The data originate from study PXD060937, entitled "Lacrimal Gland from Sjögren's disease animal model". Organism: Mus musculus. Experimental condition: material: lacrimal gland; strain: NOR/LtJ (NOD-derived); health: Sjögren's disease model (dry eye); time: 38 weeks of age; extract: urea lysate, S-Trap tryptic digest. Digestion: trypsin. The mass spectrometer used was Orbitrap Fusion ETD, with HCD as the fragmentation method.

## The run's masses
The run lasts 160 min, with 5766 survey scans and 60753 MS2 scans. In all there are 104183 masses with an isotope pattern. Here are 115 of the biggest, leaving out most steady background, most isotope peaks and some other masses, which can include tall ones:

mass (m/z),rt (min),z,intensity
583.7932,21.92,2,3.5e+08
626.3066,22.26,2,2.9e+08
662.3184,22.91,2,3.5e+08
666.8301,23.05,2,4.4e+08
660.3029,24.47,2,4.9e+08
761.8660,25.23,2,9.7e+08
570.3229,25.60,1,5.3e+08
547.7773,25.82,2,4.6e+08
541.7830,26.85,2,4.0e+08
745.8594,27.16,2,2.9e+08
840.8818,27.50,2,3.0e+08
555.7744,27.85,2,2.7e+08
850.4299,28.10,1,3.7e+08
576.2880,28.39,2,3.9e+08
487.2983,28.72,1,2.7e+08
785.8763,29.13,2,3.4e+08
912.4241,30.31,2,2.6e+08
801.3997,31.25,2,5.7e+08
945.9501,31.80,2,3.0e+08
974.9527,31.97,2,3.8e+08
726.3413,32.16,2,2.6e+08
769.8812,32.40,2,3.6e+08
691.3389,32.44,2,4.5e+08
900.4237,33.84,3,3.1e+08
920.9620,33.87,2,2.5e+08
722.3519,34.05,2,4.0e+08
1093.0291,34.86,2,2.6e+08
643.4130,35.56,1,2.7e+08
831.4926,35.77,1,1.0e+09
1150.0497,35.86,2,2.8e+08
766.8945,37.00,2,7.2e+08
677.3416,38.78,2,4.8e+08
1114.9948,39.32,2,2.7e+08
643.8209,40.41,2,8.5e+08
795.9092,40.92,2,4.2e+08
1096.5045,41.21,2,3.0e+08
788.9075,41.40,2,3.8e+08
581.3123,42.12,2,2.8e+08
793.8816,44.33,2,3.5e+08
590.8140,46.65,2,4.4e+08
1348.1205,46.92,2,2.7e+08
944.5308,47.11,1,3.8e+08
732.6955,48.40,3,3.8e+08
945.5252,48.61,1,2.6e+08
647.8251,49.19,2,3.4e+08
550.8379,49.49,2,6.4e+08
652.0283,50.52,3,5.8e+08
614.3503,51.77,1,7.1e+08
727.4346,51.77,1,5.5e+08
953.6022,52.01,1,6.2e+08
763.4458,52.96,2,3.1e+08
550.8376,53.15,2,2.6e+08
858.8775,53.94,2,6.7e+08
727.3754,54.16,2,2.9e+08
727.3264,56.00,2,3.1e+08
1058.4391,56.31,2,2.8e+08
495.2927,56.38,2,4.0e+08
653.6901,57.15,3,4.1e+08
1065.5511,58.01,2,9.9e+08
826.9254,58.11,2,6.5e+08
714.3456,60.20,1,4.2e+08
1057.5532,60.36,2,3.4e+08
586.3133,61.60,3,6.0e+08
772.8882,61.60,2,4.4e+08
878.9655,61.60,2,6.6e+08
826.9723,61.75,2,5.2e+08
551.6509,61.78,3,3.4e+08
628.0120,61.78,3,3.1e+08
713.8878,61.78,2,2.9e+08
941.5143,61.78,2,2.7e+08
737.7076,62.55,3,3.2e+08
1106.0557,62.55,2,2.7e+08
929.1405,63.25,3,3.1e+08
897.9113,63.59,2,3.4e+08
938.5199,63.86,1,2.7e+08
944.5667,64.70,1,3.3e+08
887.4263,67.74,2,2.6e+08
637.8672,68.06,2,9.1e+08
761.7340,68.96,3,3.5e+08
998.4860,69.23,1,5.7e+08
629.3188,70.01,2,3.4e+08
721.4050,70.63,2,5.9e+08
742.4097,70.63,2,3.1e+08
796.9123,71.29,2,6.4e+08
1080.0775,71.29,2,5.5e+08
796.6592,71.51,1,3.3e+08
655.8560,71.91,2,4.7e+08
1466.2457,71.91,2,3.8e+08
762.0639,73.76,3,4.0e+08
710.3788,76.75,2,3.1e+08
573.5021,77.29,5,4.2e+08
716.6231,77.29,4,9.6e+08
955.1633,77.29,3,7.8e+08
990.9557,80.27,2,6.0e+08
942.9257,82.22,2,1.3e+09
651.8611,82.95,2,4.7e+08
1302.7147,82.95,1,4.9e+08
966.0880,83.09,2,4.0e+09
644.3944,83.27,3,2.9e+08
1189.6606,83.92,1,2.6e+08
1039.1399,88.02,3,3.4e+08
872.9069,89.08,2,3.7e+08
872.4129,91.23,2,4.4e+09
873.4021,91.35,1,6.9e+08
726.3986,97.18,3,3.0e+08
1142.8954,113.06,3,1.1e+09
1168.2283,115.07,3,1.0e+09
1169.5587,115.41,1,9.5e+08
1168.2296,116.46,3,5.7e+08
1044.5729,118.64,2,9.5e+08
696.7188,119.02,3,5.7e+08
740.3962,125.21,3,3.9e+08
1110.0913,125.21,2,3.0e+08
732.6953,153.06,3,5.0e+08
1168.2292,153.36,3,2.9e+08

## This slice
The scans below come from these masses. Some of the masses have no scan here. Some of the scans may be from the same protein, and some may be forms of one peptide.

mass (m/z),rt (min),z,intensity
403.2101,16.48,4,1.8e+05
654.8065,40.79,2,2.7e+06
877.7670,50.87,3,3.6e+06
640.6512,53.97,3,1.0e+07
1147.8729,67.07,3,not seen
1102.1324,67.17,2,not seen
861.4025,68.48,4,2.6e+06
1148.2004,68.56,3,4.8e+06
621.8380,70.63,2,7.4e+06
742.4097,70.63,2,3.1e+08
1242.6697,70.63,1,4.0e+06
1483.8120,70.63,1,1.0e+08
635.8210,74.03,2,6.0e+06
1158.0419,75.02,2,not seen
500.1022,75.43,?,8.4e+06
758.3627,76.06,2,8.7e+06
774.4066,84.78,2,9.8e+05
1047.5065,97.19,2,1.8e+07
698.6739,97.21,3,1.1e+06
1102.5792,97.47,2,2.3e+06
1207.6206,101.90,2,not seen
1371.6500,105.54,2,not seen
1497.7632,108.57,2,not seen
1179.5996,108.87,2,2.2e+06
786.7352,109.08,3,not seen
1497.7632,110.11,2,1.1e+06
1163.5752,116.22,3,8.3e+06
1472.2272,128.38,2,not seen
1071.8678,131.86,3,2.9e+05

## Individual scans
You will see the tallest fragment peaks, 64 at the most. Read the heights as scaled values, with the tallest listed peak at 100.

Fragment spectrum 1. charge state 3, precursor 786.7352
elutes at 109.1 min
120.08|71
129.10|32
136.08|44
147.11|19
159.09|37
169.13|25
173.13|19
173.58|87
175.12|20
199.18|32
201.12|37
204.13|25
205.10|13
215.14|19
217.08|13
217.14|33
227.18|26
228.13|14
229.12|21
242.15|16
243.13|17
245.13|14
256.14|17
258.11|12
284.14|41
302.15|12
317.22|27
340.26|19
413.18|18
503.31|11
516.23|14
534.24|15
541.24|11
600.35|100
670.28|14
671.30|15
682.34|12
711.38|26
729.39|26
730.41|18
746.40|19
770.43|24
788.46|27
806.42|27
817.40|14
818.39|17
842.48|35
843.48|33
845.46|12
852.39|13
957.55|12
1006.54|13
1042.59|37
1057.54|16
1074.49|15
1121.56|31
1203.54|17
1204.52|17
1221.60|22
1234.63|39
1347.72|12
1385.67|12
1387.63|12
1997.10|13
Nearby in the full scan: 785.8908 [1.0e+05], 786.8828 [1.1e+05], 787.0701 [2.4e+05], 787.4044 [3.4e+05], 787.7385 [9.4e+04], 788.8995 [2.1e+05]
Assignment: LMGMTPWEQELSLLEPWIGK 99%
Identified fragments: 600.35 -> y5, 284.14 -> b3-H2O, 159.09 -> immonium W, 1042.59 -> y9, 842.48 -> y7, 217.14 -> a2, 129.10 -> y1-H2O, 317.22 -> y3, 729.39 -> y6, 711.38 -> y6-H2O, 204.13 -> y2, 147.11 -> y1, 413.18 -> PWE internal, 1203.54 -> b10, 1057.54 -> y18²⁺, 534.24 -> b5, 1074.49 -> b9, 670.28 -> PWEQE internal, 245.13 -> b2, 516.23 -> b5-H2O, 302.15 -> b3, 541.24 -> PWEQ internal, 503.31 -> y4

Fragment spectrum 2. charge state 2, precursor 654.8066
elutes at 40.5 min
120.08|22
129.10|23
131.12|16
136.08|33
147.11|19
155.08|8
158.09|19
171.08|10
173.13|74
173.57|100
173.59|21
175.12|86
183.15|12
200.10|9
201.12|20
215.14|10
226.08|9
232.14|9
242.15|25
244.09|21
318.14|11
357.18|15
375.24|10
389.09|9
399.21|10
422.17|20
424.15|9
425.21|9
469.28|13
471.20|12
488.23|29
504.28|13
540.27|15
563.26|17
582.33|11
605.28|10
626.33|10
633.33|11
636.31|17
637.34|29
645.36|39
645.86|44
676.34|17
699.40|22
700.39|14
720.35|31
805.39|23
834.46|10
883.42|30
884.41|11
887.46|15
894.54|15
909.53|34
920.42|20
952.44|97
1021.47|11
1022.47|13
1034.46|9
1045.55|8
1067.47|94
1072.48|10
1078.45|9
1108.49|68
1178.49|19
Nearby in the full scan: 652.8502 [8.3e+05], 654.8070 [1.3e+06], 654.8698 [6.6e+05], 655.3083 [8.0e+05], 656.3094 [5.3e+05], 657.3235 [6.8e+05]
Assignment: SLSTDELGW[+15.9949]ER 70%
Identified fragments: 175.12 -> y1, 173.13 -> a2, 1108.49 -> y9, 488.23 -> y3-H2O, 805.39 -> y6, 920.42 -> y7, 201.12 -> b2, 158.09 -> y1-NH3, 676.34 -> y5, 563.26 -> y4, 1022.47 -> y8 13C, 1021.47 -> y8

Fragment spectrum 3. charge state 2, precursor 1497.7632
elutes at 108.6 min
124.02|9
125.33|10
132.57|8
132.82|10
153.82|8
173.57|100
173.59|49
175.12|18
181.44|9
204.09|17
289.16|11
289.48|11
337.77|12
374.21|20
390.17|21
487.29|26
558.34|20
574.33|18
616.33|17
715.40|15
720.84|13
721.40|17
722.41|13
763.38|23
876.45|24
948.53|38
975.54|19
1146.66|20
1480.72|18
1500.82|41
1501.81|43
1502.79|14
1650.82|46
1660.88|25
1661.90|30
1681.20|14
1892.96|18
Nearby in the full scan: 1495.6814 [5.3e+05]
Assignment: LM[+15.9949]EPIYLVEIQC[+45.9877]PEQVVGGIYGVLNR 90%
Identified fragments: 1501.81 -> y14 13C, 1500.82 -> y14, 948.53 -> y9, 487.29 -> PIYL internal, 876.45 -> b7, 763.38 -> b6, 390.17 -> b3, 374.21 -> PIY internal, 558.34 -> y5, 1146.66 -> y11, 975.54 -> b8, 175.12 -> y1, 721.40 -> y6, 715.40 -> PIYLVE internal, 289.16 -> y2

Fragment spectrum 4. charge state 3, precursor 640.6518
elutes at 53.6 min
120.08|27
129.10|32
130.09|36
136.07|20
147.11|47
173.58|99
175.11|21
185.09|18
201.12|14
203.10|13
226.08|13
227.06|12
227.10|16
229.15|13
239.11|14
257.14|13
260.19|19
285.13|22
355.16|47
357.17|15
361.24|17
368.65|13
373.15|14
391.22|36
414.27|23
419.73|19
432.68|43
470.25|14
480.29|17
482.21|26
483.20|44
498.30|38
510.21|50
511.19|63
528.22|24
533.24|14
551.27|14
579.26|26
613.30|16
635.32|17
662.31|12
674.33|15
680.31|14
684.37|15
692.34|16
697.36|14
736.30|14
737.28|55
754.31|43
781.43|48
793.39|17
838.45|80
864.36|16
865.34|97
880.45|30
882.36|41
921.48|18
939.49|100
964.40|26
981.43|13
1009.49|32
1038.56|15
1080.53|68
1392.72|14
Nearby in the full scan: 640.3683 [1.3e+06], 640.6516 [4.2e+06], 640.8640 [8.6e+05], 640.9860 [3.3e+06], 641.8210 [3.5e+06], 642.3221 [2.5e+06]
Assignment: QDFHPEQVTGPWHTLK 99%
Identified fragments: 939.49 -> y8, 865.34 -> b7-NH3, 838.45 -> y7, 511.19 -> b4-NH3, 737.28 -> b6-NH3, 510.21 -> b4-H2O, 781.43 -> y6, 355.16 -> PEQ internal, 147.11 -> y1, 432.68 -> b7-H2O²⁺, 754.31 -> b6, 882.36 -> b7, 498.30 -> y4, 130.09 -> y1-NH3, 391.22 -> y6²⁺, 129.10 -> y1-H2O, 120.08 -> immonium F, 482.21 -> b8-H2O²⁺, 964.40 -> b8-NH3, 528.22 -> b4, 285.13 -> FH internal, 260.19 -> y2, 419.73 -> y7²⁺, 921.48 -> y8-H2O, 361.24 -> y3, 480.29 -> y4-H2O, 227.10 -> PE internal, 864.36 -> b7-H2O, 1038.56 -> y9, 357.17 -> EQV internal, 684.37 -> y5, 201.12 -> VT internal, 373.15 -> b3-H2O, 533.24 -> b9-NH3²⁺, 736.30 -> b6-H2O, 1392.72 -> y12, 470.25 -> y8²⁺, 239.11 -> HT internal, 226.08 -> b2-H2O, 981.43 -> b8, 368.65 -> b6-H2O²⁺, 257.14 -> FH-CO internal, 227.06 -> b2-NH3

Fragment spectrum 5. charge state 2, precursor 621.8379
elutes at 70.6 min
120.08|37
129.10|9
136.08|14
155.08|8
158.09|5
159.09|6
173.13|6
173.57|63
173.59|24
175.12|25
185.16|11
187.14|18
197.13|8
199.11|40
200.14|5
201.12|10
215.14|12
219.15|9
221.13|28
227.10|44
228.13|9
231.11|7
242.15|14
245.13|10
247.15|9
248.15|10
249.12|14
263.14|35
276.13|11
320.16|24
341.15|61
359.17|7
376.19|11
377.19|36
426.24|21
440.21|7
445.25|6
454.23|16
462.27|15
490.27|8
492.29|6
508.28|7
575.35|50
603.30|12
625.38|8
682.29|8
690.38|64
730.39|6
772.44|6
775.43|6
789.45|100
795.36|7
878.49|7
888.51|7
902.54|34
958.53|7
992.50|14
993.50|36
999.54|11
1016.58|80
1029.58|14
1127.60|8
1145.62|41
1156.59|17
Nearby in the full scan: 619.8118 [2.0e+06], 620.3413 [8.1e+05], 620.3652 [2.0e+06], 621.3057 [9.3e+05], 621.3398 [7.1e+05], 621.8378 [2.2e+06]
Assignment: PENIVDLSLSR 99%
Identified fragments: 789.45 -> y7, 1016.58 -> y9, 690.38 -> y6, 341.15 -> b3, 575.35 -> y5, 227.10 -> b2, 1145.62 -> y10, 199.11 -> a2, 902.54 -> y8, 175.12 -> y1, 426.24 -> a4, 454.23 -> b4, 462.27 -> y4, 999.54 -> y9-NH3, 245.13 -> y2-NH3, 201.12 -> LS internal, 228.13 -> NI internal, 1127.60 -> y10-H2O, 173.13 -> LS-CO internal, 200.14 -> NI-CO internal, 158.09 -> y1-NH3

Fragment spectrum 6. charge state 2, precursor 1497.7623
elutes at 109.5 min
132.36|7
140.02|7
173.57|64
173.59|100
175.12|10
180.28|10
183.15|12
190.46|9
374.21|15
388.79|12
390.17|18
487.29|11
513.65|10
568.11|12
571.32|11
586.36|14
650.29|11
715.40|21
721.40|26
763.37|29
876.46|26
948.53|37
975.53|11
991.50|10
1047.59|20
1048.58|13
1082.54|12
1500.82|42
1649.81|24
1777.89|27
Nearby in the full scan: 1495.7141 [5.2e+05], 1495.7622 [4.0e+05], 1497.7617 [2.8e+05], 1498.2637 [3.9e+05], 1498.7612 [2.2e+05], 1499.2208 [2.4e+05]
The same precursor as scan 3. The peaks in common include that scan's b3, b6, b7, b8, y1, y6, y9 and y14.
Assignment: LM[+15.9949]EPIYLVEIQC[+45.9877]PEQVVGGIYGVLNR 90%
Identified fragments: 1500.82 -> y14, 948.53 -> y9, 763.37 -> b6, 1777.89 -> y16, 721.40 -> y6, 876.46 -> b7, 1649.81 -> y15, 715.40 -> PIYLVE internal, 1047.59 -> y10, 390.17 -> b3, 374.21 -> PIY internal, 586.36 -> PIYLV internal, 487.29 -> PIYL internal, 975.53 -> b8, 175.12 -> y1

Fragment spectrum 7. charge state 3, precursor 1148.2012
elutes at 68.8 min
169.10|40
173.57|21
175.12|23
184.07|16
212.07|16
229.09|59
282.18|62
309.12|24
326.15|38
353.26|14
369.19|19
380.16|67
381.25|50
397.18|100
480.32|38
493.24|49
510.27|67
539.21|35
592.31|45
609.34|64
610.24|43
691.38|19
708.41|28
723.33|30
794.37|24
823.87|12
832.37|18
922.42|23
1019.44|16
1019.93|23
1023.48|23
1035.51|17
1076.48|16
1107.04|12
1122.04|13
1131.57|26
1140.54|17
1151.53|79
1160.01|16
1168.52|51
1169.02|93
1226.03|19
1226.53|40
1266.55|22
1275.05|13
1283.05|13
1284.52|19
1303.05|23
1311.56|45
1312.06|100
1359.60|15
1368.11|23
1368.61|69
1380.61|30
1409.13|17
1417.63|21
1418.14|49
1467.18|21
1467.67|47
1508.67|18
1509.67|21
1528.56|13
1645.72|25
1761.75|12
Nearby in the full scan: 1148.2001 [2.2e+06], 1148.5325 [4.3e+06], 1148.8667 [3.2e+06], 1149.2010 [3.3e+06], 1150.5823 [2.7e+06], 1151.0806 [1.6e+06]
Assignment: NNPAIVVIGNN[+0.9840]GQINYDHQNDGATQALASC[+45.9877]QR 80% / NNPAIVVIGNNGQIN[+0.9840]YDHQNDGATQALASC[+45.9877]QR 10%
Identified fragments (best match): 1312.06 -> y24²⁺ 13C, 397.18 -> b4, 1169.02 -> y21²⁺ 13C, 1151.53 -> y11, 1368.61 -> y25²⁺ 13C, 380.16 -> b4-NH3, 510.27 -> b5, 609.34 -> b6, 282.18 -> PAI internal, 229.09 -> b2, 1168.52 -> y21²⁺, 381.25 -> PAIV internal, 1418.14 -> y26²⁺ 13C, 493.24 -> b5-NH3, 1467.67 -> y27²⁺ 13C, 1311.56 -> y24²⁺, 592.31 -> b6-NH3, 610.24 -> y5, 1226.53 -> y22²⁺ 13C, 169.10 -> PA internal, 326.15 -> b3, 480.32 -> PAIVV internal, 539.21 -> y4, 1380.61 -> y13, 723.33 -> y6, 708.41 -> b7, 1645.72 -> y15, 794.37 -> y7, 309.12 -> b3-NH3, 1368.11 -> y25²⁺, 922.42 -> y8, 1023.48 -> y9, 1303.05 -> y24-NH3²⁺, 175.12 -> y1, 1266.55 -> y12, 1417.63 -> y26²⁺, 1509.67 -> y14 13C, 1467.18 -> y27²⁺, 1226.03 -> y22²⁺, 691.38 -> b7-NH3, 369.19 -> a4, 1508.67 -> y14, 1409.13 -> y26-NH3²⁺, 212.07 -> b2-NH3, 1160.01 -> y21-NH3²⁺, 1019.44 -> y18²⁺, 1359.60 -> y25-NH3²⁺, 1283.05 -> y23²⁺

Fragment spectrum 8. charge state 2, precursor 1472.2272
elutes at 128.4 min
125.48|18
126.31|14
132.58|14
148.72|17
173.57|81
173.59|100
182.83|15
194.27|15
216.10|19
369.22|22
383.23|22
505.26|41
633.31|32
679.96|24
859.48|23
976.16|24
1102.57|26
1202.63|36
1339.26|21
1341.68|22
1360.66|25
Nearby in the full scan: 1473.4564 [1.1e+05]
Assignment: SLLSVFEEDAGTLTDYTNQLLQAMQR 60%
Identified fragments: 505.26 -> y4, 1202.63 -> y10, 633.31 -> y5, 859.48 -> y7, 383.23 -> b4-H2O

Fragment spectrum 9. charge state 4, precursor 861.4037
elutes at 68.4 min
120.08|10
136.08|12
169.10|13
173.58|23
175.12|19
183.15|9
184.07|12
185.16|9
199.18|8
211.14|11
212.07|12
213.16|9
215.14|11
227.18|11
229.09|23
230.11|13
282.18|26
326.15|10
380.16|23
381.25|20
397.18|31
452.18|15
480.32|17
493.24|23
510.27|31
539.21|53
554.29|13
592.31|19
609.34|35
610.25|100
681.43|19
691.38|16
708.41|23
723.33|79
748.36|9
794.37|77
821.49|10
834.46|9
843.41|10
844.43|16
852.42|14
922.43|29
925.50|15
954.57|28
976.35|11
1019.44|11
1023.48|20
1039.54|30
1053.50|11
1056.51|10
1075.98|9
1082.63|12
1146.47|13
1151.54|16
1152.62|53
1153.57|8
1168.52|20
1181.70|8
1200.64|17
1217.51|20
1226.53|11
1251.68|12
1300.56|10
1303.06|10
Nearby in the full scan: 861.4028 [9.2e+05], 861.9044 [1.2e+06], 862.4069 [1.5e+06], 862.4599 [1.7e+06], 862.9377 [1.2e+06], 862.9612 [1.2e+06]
Assignment: NNPAIVVIGNN[+0.9840]GQINYDHQNDGATQALASC[+45.9877]QR 65% / NNPAIVVIGN[+0.9840]NGQINYDHQNDGATQALASC[+45.9877]QR 10% / NNPAIVVIGNNGQINYDHQNDGATQALASC[+45.9877]QR at M+1 10%
Identified fragments (best match): 610.25 -> y5, 723.33 -> y6, 794.37 -> y7, 539.21 -> y4, 609.34 -> b6, 397.18 -> b4, 510.27 -> b5, 922.43 -> y8, 282.18 -> PAI internal, 229.09 -> b2, 380.16 -> b4-NH3, 708.41 -> b7, 493.24 -> b5-NH3, 381.25 -> PAIV internal, 1217.51 -> y22-NH3²⁺, 1023.48 -> y9, 1168.52 -> y21²⁺, 175.12 -> y1, 592.31 -> b6-NH3, 480.32 -> PAIVV internal, 691.38 -> b7-NH3, 1151.54 -> y11, 452.18 -> y3, 230.11 -> TQ internal, 169.10 -> PA internal, 212.07 -> b2-NH3, 136.08 -> immonium Y, 1019.44 -> y18²⁺, 821.49 -> b8, 1303.06 -> y24-NH3²⁺, 326.15 -> b3, 1075.98 -> y19²⁺, 213.16 -> IV internal, 185.16 -> IV-CO internal

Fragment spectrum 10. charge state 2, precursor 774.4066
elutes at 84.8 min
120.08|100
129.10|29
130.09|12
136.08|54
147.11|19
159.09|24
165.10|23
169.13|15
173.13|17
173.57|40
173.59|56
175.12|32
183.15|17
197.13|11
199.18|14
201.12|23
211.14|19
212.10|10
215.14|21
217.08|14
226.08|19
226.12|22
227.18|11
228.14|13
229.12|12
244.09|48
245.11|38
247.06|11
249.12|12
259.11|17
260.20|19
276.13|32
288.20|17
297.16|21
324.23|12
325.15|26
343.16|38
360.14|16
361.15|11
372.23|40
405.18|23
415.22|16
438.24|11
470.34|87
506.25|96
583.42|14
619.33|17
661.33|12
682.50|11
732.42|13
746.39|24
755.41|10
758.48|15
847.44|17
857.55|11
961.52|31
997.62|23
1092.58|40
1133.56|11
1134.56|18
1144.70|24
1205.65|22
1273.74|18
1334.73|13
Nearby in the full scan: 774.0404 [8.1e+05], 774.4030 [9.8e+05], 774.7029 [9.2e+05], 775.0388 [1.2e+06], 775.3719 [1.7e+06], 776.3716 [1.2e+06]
Assignment: ENVIMTQILPC[+45.9877]IK 99%
Identified fragments: 506.25 -> y4, 244.09 -> b2, 1092.58 -> y9, 343.16 -> b3, 961.52 -> y8, 129.10 -> y1-H2O, 325.15 -> b3-H2O, 1205.65 -> y10, 226.08 -> b2-H2O, 147.11 -> y1, 260.20 -> y2, 619.33 -> y5, 360.14 -> LPC[+45.9877] internal, 732.42 -> y6, 324.23 -> ILP internal, 130.09 -> y1-NH3, 361.15 -> MTQ internal, 438.24 -> b4-H2O

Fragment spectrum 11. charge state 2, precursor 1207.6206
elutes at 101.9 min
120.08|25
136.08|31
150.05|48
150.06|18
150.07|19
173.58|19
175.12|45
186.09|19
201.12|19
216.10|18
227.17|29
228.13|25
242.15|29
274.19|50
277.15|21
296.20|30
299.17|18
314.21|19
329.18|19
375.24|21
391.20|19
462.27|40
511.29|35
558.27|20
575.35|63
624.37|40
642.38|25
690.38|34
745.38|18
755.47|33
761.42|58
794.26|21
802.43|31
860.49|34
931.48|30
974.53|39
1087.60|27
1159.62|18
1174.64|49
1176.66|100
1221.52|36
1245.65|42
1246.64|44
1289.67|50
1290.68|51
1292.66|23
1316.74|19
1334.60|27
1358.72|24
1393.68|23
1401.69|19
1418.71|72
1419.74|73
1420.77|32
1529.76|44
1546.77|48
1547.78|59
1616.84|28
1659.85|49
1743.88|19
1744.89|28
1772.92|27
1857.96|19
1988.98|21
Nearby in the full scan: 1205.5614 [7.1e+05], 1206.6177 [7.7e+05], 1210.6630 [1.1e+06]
Assignment: GQLQMIQEQISNLEAQITDVR 90%
Identified fragments: 274.19 -> y2, 175.12 -> y1, 1245.65 -> y11, 802.43 -> y7, 931.48 -> y8, 1744.89 -> y15 13C, 1358.72 -> y12, 558.27 -> b5, 1743.88 -> y15, 186.09 -> b2, 299.17 -> b3

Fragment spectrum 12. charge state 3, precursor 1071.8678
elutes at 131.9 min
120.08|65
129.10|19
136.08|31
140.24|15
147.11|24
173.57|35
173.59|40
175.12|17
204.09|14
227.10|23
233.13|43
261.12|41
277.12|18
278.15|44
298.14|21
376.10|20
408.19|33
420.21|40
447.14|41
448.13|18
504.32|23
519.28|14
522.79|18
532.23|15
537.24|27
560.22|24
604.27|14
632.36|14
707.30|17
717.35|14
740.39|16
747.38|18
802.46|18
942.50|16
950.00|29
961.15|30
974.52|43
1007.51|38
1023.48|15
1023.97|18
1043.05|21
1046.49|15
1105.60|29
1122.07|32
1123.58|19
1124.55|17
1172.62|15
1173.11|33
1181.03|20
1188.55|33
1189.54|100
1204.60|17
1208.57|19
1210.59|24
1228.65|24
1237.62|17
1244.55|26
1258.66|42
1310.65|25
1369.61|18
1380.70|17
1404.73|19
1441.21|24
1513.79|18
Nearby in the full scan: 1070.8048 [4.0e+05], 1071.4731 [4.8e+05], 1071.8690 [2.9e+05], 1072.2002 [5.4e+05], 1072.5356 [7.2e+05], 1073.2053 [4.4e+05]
Assignment: YGIPYFETSAAN[+0.9840]GTNISHAIEMLLDLIMK 85%
Identified fragments: 120.08 -> immonium F, 278.15 -> y2, 261.12 -> y2-NH3, 1007.51 -> y18²⁺, 408.19 -> PYF internal, 1122.07 -> y21²⁺, 136.08 -> immonium Y, 950.00 -> y17²⁺, 1105.60 -> y9, 537.24 -> PYFE internal, 1310.65 -> y24²⁺, 147.11 -> y1, 504.32 -> y4, 1043.05 -> y19²⁺, 129.10 -> y1-H2O, 1513.79 -> y13, 1172.62 -> y22²⁺, 1046.49 -> b20-NH3²⁺

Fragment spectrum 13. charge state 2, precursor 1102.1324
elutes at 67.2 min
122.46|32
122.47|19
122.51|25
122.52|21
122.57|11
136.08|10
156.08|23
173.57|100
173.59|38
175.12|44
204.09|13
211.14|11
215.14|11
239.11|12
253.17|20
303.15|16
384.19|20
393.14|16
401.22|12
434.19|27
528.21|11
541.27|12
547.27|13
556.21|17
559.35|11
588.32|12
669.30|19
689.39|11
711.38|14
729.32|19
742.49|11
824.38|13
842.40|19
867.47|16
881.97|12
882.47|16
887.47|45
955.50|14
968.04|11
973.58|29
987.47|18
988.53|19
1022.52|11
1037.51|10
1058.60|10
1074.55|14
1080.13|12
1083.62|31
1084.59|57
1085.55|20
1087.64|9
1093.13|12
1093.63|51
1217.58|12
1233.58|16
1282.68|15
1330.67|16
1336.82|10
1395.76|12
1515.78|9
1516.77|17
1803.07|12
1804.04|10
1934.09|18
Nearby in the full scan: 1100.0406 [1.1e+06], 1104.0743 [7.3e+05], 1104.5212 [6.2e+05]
Assignment: LRPLLSQLGGTLSPNLAAPER 90%
Identified fragments: 1093.63 -> parent-NH3²⁺, 175.12 -> y1, 253.17 -> b2-NH3, 384.19 -> y3-NH3, 1934.09 -> y19, 867.47 -> y8, 1282.68 -> y13, 1803.07 -> b18, 1395.76 -> y14, 1093.13 -> parent-H2O²⁺, 401.22 -> y3, 689.39 -> y14-H2O²⁺, 1336.82 -> b13

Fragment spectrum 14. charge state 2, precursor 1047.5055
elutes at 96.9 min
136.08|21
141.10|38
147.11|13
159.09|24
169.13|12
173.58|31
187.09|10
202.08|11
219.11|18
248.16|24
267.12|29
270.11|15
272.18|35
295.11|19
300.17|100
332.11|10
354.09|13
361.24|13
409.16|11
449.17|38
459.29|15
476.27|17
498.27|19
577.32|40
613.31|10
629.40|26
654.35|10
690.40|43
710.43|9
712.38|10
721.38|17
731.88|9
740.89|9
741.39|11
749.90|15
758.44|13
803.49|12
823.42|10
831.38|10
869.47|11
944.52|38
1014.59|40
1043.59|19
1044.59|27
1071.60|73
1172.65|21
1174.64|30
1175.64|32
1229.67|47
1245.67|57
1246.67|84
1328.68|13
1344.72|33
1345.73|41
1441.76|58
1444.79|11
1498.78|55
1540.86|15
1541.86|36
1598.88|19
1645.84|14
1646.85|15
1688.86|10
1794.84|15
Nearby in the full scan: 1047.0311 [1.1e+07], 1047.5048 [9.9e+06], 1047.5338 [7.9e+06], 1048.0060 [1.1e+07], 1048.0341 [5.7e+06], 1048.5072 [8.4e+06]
Assignment: IWC[+45.9877]FGPDGTGPNILTDITK 99%
Identified fragments: 300.17 -> b2, 1071.60 -> y10, 1441.76 -> y14, 1498.78 -> y15, 1229.67 -> y12, 690.40 -> y6, 577.32 -> y5, 1014.59 -> y9, 449.17 -> b3, 272.18 -> a2, 159.09 -> immonium W, 248.16 -> y2, 1172.65 -> y11, 721.38 -> y14²⁺, 476.27 -> y4, 270.11 -> GPD internal, 1646.85 -> y16 13C, 1794.84 -> y17, 749.90 -> y15²⁺, 1645.84 -> y16, 354.09 -> C[+45.9877]FG internal, 147.11 -> y1, 361.24 -> y3, 803.49 -> y7, 741.39 -> y15-H2O²⁺ 13C, 712.38 -> y14-H2O²⁺, 654.35 -> PNILTD internal, 823.42 -> y16²⁺, 740.89 -> y15-H2O²⁺
Likely interfering peptide: YMNSGPVVAMVWEGLNVVK/2 at m/z 1047.03, with 295.11 -> b2, 409.16 -> b3, 459.29 -> y4, 629.40 -> y6, 758.44 -> y7, 944.52 -> y8, 1043.59 -> y9, 1174.64 -> y10, 1245.67 -> y11, 1540.86 -> y14

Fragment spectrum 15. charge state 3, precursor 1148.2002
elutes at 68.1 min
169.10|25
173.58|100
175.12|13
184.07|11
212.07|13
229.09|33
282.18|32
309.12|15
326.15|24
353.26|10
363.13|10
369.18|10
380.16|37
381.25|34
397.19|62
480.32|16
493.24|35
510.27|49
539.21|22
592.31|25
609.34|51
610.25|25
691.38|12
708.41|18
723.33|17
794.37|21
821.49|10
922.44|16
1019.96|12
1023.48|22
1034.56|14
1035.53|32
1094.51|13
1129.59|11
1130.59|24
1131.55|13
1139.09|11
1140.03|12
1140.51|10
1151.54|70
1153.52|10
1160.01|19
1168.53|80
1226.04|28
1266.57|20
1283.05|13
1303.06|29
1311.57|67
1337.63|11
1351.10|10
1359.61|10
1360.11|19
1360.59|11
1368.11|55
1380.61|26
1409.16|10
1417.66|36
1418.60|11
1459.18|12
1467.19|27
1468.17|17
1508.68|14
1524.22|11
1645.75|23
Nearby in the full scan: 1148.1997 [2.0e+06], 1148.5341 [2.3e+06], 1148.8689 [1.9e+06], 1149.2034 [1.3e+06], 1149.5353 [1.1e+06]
Assignment: NNPAIVVIGNN[+0.9840]GQINYDHQNDGATQALASC[+45.9877]QR 95%
Identified fragments: 1168.53 -> y21²⁺, 1151.54 -> y11, 1311.57 -> y24²⁺, 397.19 -> b4, 1368.11 -> y25²⁺, 609.34 -> b6, 510.27 -> b5, 380.16 -> b4-NH3, 1417.66 -> y26²⁺, 493.24 -> b5-NH3, 381.25 -> PAIV internal, 229.09 -> b2, 282.18 -> PAI internal, 1303.06 -> y24-NH3²⁺, 1226.04 -> y22²⁺, 1467.19 -> y27²⁺, 1380.61 -> y13, 592.31 -> b6-NH3, 169.10 -> PA internal, 610.25 -> y5, 326.15 -> b3, 1645.75 -> y15, 539.21 -> y4, 1023.48 -> y9, 794.37 -> y7, 1266.57 -> y12, 1360.11 -> y25-NH3²⁺ 13C, 1160.01 -> y21-NH3²⁺, 708.41 -> b7, 723.33 -> y6, 480.32 -> PAIVV internal, 922.44 -> y8, 309.12 -> b3-NH3, 1508.68 -> y14, 212.07 -> b2-NH3, 175.12 -> y1, 1283.05 -> y23²⁺, 1094.51 -> y10, 1140.03 -> y20²⁺, 691.38 -> b7-NH3, 1359.61 -> y25-NH3²⁺, 821.49 -> b8

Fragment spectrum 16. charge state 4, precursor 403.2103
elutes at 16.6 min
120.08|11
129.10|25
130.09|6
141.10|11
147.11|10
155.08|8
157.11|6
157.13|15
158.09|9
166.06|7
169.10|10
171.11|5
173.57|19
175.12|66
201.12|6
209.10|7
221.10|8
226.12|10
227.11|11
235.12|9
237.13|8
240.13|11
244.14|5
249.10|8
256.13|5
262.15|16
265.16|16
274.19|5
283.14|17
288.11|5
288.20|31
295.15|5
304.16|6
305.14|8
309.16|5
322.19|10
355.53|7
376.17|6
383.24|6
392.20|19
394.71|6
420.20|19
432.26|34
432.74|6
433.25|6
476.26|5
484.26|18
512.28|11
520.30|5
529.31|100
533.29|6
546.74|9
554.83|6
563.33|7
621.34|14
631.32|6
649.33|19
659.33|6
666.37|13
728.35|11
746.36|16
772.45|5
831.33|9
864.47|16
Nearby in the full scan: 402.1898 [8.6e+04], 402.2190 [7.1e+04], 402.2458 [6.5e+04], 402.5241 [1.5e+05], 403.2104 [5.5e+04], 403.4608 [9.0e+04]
Assignment: PGQHPAASPTHPGTVR 99%
Identified fragments: 529.31 -> y5, 175.12 -> y1, 432.26 -> y4, 420.20 -> b4, 392.20 -> a4, 283.14 -> b3, 746.36 -> b8, 864.47 -> y8, 265.16 -> y5²⁺, 666.37 -> y6, 728.35 -> b8-H2O, 240.13 -> PAA internal, 141.10 -> PA-CO internal, 512.28 -> y5-NH3, 169.10 -> PA internal, 158.09 -> y1-NH3, 235.12 -> HP internal, 155.08 -> b2, 201.12 -> TV internal, 157.11 -> y1-H2O, 432.74 -> y8²⁺, 659.33 -> b7, 274.19 -> y2, 256.13 -> ASP internal, 476.26 -> y9²⁺

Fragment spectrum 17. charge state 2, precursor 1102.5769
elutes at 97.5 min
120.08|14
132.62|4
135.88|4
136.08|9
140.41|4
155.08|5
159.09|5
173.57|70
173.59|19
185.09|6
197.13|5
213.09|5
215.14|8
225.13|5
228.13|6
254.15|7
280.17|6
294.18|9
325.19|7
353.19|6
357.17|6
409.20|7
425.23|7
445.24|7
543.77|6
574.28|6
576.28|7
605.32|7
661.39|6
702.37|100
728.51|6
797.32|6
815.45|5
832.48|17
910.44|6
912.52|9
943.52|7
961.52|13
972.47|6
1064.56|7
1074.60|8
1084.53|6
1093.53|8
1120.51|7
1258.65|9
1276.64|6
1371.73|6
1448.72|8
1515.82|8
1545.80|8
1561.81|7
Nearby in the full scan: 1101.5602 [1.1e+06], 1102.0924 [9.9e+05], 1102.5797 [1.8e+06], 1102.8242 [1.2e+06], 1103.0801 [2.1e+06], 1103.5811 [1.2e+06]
Assignment: MPSLFISGLSDQLIPPVMMK 90%
Identified fragments: 702.37 -> y6, 120.08 -> immonium F, 1258.65 -> y11, 294.18 -> PPV internal, 409.20 -> y3, 605.32 -> y5, 576.28 -> b5, 445.24 -> PSLF internal, 1371.73 -> y12, 1276.64 -> b12, 815.45 -> y7

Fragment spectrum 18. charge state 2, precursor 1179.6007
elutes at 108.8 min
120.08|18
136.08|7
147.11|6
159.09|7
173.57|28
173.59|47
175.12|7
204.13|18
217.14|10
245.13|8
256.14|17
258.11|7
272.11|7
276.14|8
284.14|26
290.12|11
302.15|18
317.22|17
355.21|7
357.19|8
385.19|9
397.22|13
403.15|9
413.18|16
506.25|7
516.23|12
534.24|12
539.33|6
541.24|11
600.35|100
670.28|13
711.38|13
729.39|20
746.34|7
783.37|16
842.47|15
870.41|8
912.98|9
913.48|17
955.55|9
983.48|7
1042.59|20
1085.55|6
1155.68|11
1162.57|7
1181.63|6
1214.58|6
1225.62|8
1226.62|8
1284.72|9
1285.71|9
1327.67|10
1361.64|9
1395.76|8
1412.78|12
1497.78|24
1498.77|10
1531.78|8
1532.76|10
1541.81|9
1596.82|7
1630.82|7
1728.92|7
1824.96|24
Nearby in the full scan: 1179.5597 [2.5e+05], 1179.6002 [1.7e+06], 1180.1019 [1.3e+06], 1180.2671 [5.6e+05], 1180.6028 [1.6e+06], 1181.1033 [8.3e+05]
Same neutral mass as scan 1, in a different charge state and at about the same time. Shared peaks include scan 1's b5, y1, y2, y3, y5, y6, y7 and y9.
Assignment: LMGMTPWEQELSLLEPWIGK 99%
Identified fragments: 600.35 -> y5, 284.14 -> b3-H2O, 1824.96 -> y15, 729.39 -> y6, 1042.59 -> y9, 302.15 -> b3, 204.13 -> y2, 913.48 -> y15²⁺ 13C, 317.22 -> y3, 413.18 -> PWE internal, 783.37 -> PWEQEL internal, 842.47 -> y7, 670.28 -> PWEQE internal, 397.22 -> PWI internal, 711.38 -> y6-H2O, 534.24 -> b5, 516.23 -> b5-H2O, 1412.78 -> y12, 1155.68 -> y10, 290.12 -> GMT internal, 541.24 -> PWEQ internal, 217.14 -> a2, 1284.72 -> y11, 955.55 -> y8, 1541.81 -> y13, 912.98 -> y15²⁺, 385.19 -> TPW internal, 245.13 -> b2, 357.19 -> WIG internal, 1395.76 -> y12-NH3, 272.11 -> GMT-H2O internal, 258.11 -> EQ internal, 506.25 -> a5, 159.09 -> immonium W, 147.11 -> y1

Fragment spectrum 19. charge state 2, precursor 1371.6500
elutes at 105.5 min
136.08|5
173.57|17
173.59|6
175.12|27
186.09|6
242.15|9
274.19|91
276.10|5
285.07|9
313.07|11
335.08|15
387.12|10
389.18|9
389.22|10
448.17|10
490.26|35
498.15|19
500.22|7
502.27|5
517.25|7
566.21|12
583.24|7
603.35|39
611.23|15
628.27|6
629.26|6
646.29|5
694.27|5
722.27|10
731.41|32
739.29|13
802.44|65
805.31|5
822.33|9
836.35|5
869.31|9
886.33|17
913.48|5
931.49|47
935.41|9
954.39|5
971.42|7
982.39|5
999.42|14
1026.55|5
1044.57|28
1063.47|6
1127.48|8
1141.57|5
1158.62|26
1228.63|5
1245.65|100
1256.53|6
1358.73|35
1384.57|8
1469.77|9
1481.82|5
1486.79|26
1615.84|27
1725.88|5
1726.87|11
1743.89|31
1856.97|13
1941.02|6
Compared with scan 11, the neutral mass is about 328.06 Da heavier. The peaks in common include scan 11's y1, y2, y7, y8, y11, y12 and y15. Shifted by that mass: that scan's b5 to 886.33 (b7 here).
Assignment: YC[+45.9877]GQLQM[+15.9949]IQEQISNLEAQITDVR 99%
Identified fragments: 1245.65 -> y11, 274.19 -> y2, 802.44 -> y7, 931.49 -> y8, 603.35 -> y5, 490.26 -> y4, 1358.73 -> y12, 731.41 -> y6, 1743.89 -> y15, 1044.57 -> y9, 175.12 -> y1, 1615.84 -> y14, 1158.62 -> y10, 1486.79 -> y13, 498.15 -> b4, 886.33 -> b7, 335.08 -> C[+45.9877]GQ internal, 611.23 -> b5, 999.42 -> b8, 1856.97 -> y16, 739.29 -> b6, 313.07 -> b2, 1726.87 -> y15-NH3, 448.17 -> C[+45.9877]GQL internal, 389.22 -> y3, 722.27 -> b6-NH3, 285.07 -> a2, 242.15 -> QL internal, 822.33 -> b7-CH4SO, 935.41 -> b8-CH4SO, 869.31 -> b7-NH3, 1469.77 -> y13-NH3, 1384.57 -> b11, 1127.48 -> b9, 583.24 -> a5, 971.42 -> a8, 517.25 -> QLQM[+15.9949] internal, 1063.47 -> b9-CH4SO, 186.09 -> GQ internal, 982.39 -> b8-NH3, 1228.63 -> y11-NH3, 1725.88 -> y15-H2O, 913.48 -> y8-H2O, 136.08 -> immonium Y, 276.10 -> QM[+15.9949] internal, 502.27 -> LQM[+15.9949]I internal

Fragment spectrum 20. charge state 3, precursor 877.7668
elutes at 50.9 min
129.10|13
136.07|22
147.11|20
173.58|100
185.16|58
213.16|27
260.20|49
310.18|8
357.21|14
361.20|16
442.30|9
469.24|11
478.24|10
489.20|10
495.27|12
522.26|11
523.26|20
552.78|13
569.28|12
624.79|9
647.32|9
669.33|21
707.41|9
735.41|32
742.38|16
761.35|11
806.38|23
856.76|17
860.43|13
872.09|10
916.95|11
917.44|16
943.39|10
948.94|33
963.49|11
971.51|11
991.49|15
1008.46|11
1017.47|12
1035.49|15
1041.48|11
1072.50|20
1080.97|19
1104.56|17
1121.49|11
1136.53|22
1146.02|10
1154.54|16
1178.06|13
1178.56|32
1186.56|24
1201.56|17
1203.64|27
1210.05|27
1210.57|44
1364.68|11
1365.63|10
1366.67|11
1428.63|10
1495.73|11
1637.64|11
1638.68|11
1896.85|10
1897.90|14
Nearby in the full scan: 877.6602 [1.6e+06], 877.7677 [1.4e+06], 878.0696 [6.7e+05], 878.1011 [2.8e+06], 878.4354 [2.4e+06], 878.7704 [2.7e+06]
Assignment: LVSGIQHPGSAGVYETTQHFM[+15.9949]DIK 99%
Identified fragments: 185.16 -> a2, 260.20 -> y2, 948.94 -> y17²⁺, 735.41 -> b7, 1178.56 -> y22-CH4SO²⁺ 13C, 1210.05 -> y22²⁺, 213.16 -> b2, 1203.64 -> b13, 1186.56 -> b22²⁺, 806.38 -> y6, 1136.53 -> y9, 136.07 -> immonium Y, 669.33 -> y5, 1072.50 -> y19-H2O²⁺, 147.11 -> y1, 1201.56 -> y22-NH3²⁺, 1104.56 -> b12, 742.38 -> y6-CH4SO, 1035.49 -> y8, 357.21 -> b4, 129.10 -> y1-H2O, 1178.06 -> y22-CH4SO²⁺, 552.78 -> b12²⁺, 1017.47 -> y18²⁺, 469.24 -> PGSAGV internal, 522.26 -> y4, 1495.73 -> b15, 1008.46 -> y18-H2O²⁺, 1428.63 -> y11, 872.09 -> parent-NH3³⁺, 1896.85 -> y17, 624.79 -> y10-NH3²⁺

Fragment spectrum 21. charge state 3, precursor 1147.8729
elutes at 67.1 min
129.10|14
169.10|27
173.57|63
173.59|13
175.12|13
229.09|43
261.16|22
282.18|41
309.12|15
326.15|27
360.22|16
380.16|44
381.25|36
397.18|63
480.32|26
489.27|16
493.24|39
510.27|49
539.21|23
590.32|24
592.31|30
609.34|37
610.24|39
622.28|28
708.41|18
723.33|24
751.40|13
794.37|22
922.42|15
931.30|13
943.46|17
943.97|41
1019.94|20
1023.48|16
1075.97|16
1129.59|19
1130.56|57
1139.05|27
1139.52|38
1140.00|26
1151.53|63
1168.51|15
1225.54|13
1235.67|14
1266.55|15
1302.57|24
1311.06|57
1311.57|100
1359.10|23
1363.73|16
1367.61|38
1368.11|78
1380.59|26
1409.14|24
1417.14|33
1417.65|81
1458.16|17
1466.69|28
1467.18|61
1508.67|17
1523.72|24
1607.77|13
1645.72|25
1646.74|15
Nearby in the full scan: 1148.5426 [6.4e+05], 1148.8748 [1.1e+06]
Compared with scan 15, this peptide measures about 0.98 Da lighter. Recurring here: that scan's y9, y11, y12, y13, y14, y15, y20²⁺ and y21²⁺. Shifted by that mass, divided by the ion's charge: that scan's y22²⁺ to 1225.54, y24²⁺ to 1311.06, y25²⁺ to 1367.61, y26²⁺ to 1417.14, y27²⁺ to 1466.69.
Assignment: NNPAIVVIGNNGQINYDHQNDGATQALASC[+45.9877]QR 99%
Identified fragments: 1311.57 -> y24²⁺ 13C, 1417.65 -> y26²⁺ 13C, 1368.11 -> y25²⁺ 13C, 397.18 -> b4, 1151.53 -> y11, 1467.18 -> y27²⁺ 13C, 1311.06 -> y24²⁺, 510.27 -> b5, 380.16 -> b4-NH3, 229.09 -> b2, 282.18 -> PAI internal, 610.24 -> y5, 493.24 -> b5-NH3, 1367.61 -> y25²⁺, 609.34 -> b6, 381.25 -> PAIV internal, 1417.14 -> y26²⁺, 592.31 -> b6-NH3, 1466.69 -> y27²⁺, 169.10 -> PA internal, 326.15 -> b3, 1140.00 -> y20²⁺, 480.32 -> PAIVV internal, 1380.59 -> y13, 1645.72 -> y15, 723.33 -> y6, 1302.57 -> y24-NH3²⁺, 1359.10 -> y25-NH3²⁺, 539.21 -> y4, 794.37 -> y7, 708.41 -> b7, 1458.16 -> y27-NH3²⁺, 1508.67 -> y14, 1075.97 -> y19²⁺, 1023.48 -> y9, 1266.55 -> y12, 1168.51 -> y21²⁺, 922.42 -> y8, 309.12 -> b3-NH3, 175.12 -> y1, 1225.54 -> y22²⁺

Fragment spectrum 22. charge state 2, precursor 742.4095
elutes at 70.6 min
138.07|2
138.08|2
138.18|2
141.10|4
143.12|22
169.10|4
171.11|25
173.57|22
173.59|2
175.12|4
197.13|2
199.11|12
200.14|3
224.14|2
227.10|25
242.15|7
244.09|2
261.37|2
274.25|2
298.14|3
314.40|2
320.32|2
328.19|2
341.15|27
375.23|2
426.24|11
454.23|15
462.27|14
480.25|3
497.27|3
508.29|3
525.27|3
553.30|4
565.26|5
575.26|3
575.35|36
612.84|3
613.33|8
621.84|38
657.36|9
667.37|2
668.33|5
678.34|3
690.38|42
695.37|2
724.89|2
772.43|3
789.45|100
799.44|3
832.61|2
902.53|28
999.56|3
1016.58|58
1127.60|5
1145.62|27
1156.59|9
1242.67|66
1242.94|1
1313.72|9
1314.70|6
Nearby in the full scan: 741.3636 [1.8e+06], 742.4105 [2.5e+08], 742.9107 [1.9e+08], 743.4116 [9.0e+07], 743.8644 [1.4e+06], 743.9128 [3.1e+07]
Compared with scan 5, this peptide measures about 241.14 Da heavier. The two peak together, so the shorter may have broken off the longer in the ion source. The peaks in common include scan 5's y1, y4, y5, y6, y7, y8, y9 and y10. Shifted by that mass: that scan's b4 to 695.37 (b7 here).
Assignment: GIAPENIVDLSLSR 99%
Identified fragments: 789.45 -> y7, 1242.67 -> y11, 1016.58 -> y9, 690.38 -> y6, 621.84 -> y11²⁺, 575.35 -> y5, 902.53 -> y8, 341.15 -> PEN internal, 1145.62 -> y10, 171.11 -> b2, 227.10 -> PE internal, 143.12 -> a2, 454.23 -> PENI internal, 462.27 -> y4, 199.11 -> PE-CO internal, 657.36 -> y12²⁺, 1313.72 -> y12, 613.33 -> y11-NH3²⁺, 242.15 -> b3, 1127.60 -> y10-H2O, 565.26 -> b6-NH3, 668.33 -> PENIVD internal, 169.10 -> AP internal, 175.12 -> y1, 141.10 -> AP-CO internal, 553.30 -> PENIV internal, 298.14 -> APE internal, 612.84 -> y11-H2O²⁺, 772.43 -> y7-NH3, 224.14 -> b3-H2O, 375.23 -> y3, 695.37 -> b7, 244.09 -> EN internal, 667.37 -> a7, 328.19 -> IVD internal

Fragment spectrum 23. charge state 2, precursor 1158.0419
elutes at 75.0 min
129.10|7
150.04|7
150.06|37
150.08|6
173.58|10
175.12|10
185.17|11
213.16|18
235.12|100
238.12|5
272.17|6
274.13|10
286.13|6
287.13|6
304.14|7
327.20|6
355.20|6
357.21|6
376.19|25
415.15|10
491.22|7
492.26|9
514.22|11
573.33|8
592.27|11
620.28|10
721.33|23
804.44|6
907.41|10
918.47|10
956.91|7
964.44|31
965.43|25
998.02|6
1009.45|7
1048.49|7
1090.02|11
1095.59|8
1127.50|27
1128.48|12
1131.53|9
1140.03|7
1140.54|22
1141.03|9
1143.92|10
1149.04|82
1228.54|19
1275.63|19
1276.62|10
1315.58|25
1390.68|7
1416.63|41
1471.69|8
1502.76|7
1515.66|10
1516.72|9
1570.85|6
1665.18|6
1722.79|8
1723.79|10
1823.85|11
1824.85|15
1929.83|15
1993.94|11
Assignment: HPSAVTAC[+45.9877]NLDLENLVTDSNR 99%
Identified fragments: 235.12 -> b2, 1149.04 -> parent-H2O²⁺, 376.19 -> y3, 1275.63 -> y11, 1824.85 -> b17, 1993.94 -> y18, 1823.85 -> y16, 592.27 -> y5, 1723.79 -> b16, 918.47 -> y8, 175.12 -> y1, 492.26 -> b5, 1722.79 -> y15, 1502.76 -> y13, 304.14 -> b3-H2O, 491.22 -> y4, 327.20 -> NLV internal, 355.20 -> PSAV internal

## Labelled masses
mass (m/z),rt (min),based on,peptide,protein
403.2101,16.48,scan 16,PGQHPAASPTHPGTVR,Kif5b
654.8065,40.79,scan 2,SLSTDELGW[+15.9949]ER (uncertain),"Lcn11, if the peptide is right"
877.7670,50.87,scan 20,LVSGIQHPGSAGVYETTQHFM[+15.9949]DIK,Lman1
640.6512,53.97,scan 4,QDFHPEQVTGPWHTLK,Lcn11
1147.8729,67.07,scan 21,NNPAIVVIGNNGQINYDHQNDGATQALASC[+45.9877]QR,Lman1
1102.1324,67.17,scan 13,LRPLLSQLGGTLSPNLAAPER,Arhgef1
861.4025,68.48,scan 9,NNPAIVVIGNN[+0.9840]GQINYDHQNDGATQALASC[+45.9877]QR (uncertain),Lman1
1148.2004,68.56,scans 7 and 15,NNPAIVVIGNN[+0.9840]GQINYDHQNDGATQALASC[+45.9877]QR,Lman1
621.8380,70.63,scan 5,PENIVDLSLSR,Lcn11
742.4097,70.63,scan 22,GIAPENIVDLSLSR,Lcn11
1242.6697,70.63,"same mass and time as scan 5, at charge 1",PENIVDLSLSR,Lcn11
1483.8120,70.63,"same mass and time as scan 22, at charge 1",GIAPENIVDLSLSR,Lcn11
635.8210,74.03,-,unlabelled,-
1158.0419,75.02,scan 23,HPSAVTAC[+45.9877]NLDLENLVTDSNR,Copg1
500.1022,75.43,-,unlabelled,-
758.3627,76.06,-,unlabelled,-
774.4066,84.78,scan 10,ENVIMTQILPC[+45.9877]IK,Ppp2r1a
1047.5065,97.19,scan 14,IWC[+45.9877]FGPDGTGPNILTDITK,Eef2
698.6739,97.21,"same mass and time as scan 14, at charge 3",IWC[+45.9877]FGPDGTGPNILTDITK,Eef2
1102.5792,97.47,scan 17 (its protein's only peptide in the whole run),MPSLFISGLSDQLIPPVMMK,Abhd13 (rests on one peptide)
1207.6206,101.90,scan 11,GQLQMIQEQISNLEAQITDVR,"KRT9 of Homo sapiens (or a close relative), a contaminant"
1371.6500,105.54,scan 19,YC[+45.9877]GQLQM[+15.9949]IQEQISNLEAQITDVR,"KRT9 of Homo sapiens (or a close relative), a contaminant"
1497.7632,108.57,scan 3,LM[+15.9949]EPIYLVEIQC[+45.9877]PEQVVGGIYGVLNR,Eef2
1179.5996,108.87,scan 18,LMGMTPWEQELSLLEPWIGK,Arhgef1
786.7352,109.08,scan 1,LMGMTPWEQELSLLEPWIGK,Arhgef1
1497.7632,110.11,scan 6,LM[+15.9949]EPIYLVEIQC[+45.9877]PEQVVGGIYGVLNR,Eef2
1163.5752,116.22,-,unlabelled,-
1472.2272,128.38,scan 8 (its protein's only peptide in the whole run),SLLSVFEEDAGTLTDYTNQLLQAMQR (uncertain),"Appl2, if the peptide is right (rests on one peptide)"
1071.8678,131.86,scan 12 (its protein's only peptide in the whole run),YGIPYFETSAAN[+0.9840]GTNISHAIEMLLDLIMK,Rab27a (rests on one peptide)

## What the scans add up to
- Scans 1, 13 and 18: 2 peptides of Rho guanine nucleotide exchange factor 1 (Arhgef1, Q61210). These scans cover residues 160-179 and 893-913 of its 920 residues.
- Scans 3, 6 and 14: 2 peptides of Elongation factor 2 (Eef2, P58252). These scans cover residues 649-667 and 740-765 of its 858 residues.
- Scans 4, 5 and 22: 3 peptides of Lipocalin 11 (Lcn11, A2BHR2). These scans cover residues 26-41 and 160-173 of its 178 residues. Scan 2 may belong here too.
- Scans 7, 9, 15, 20 and 21: 2 peptides of Protein ERGIC-53 (Lman1, Q9D0F3). These scans cover residues 169-200 and 424-447 of its 517 residues.
- Scans 11 and 19: 2 peptides of Keratin, type I cytoskeletal 9 (KRT9, P35527, Homo sapiens), a common contaminant. These scans cover residues 405-427 of its 623 residues.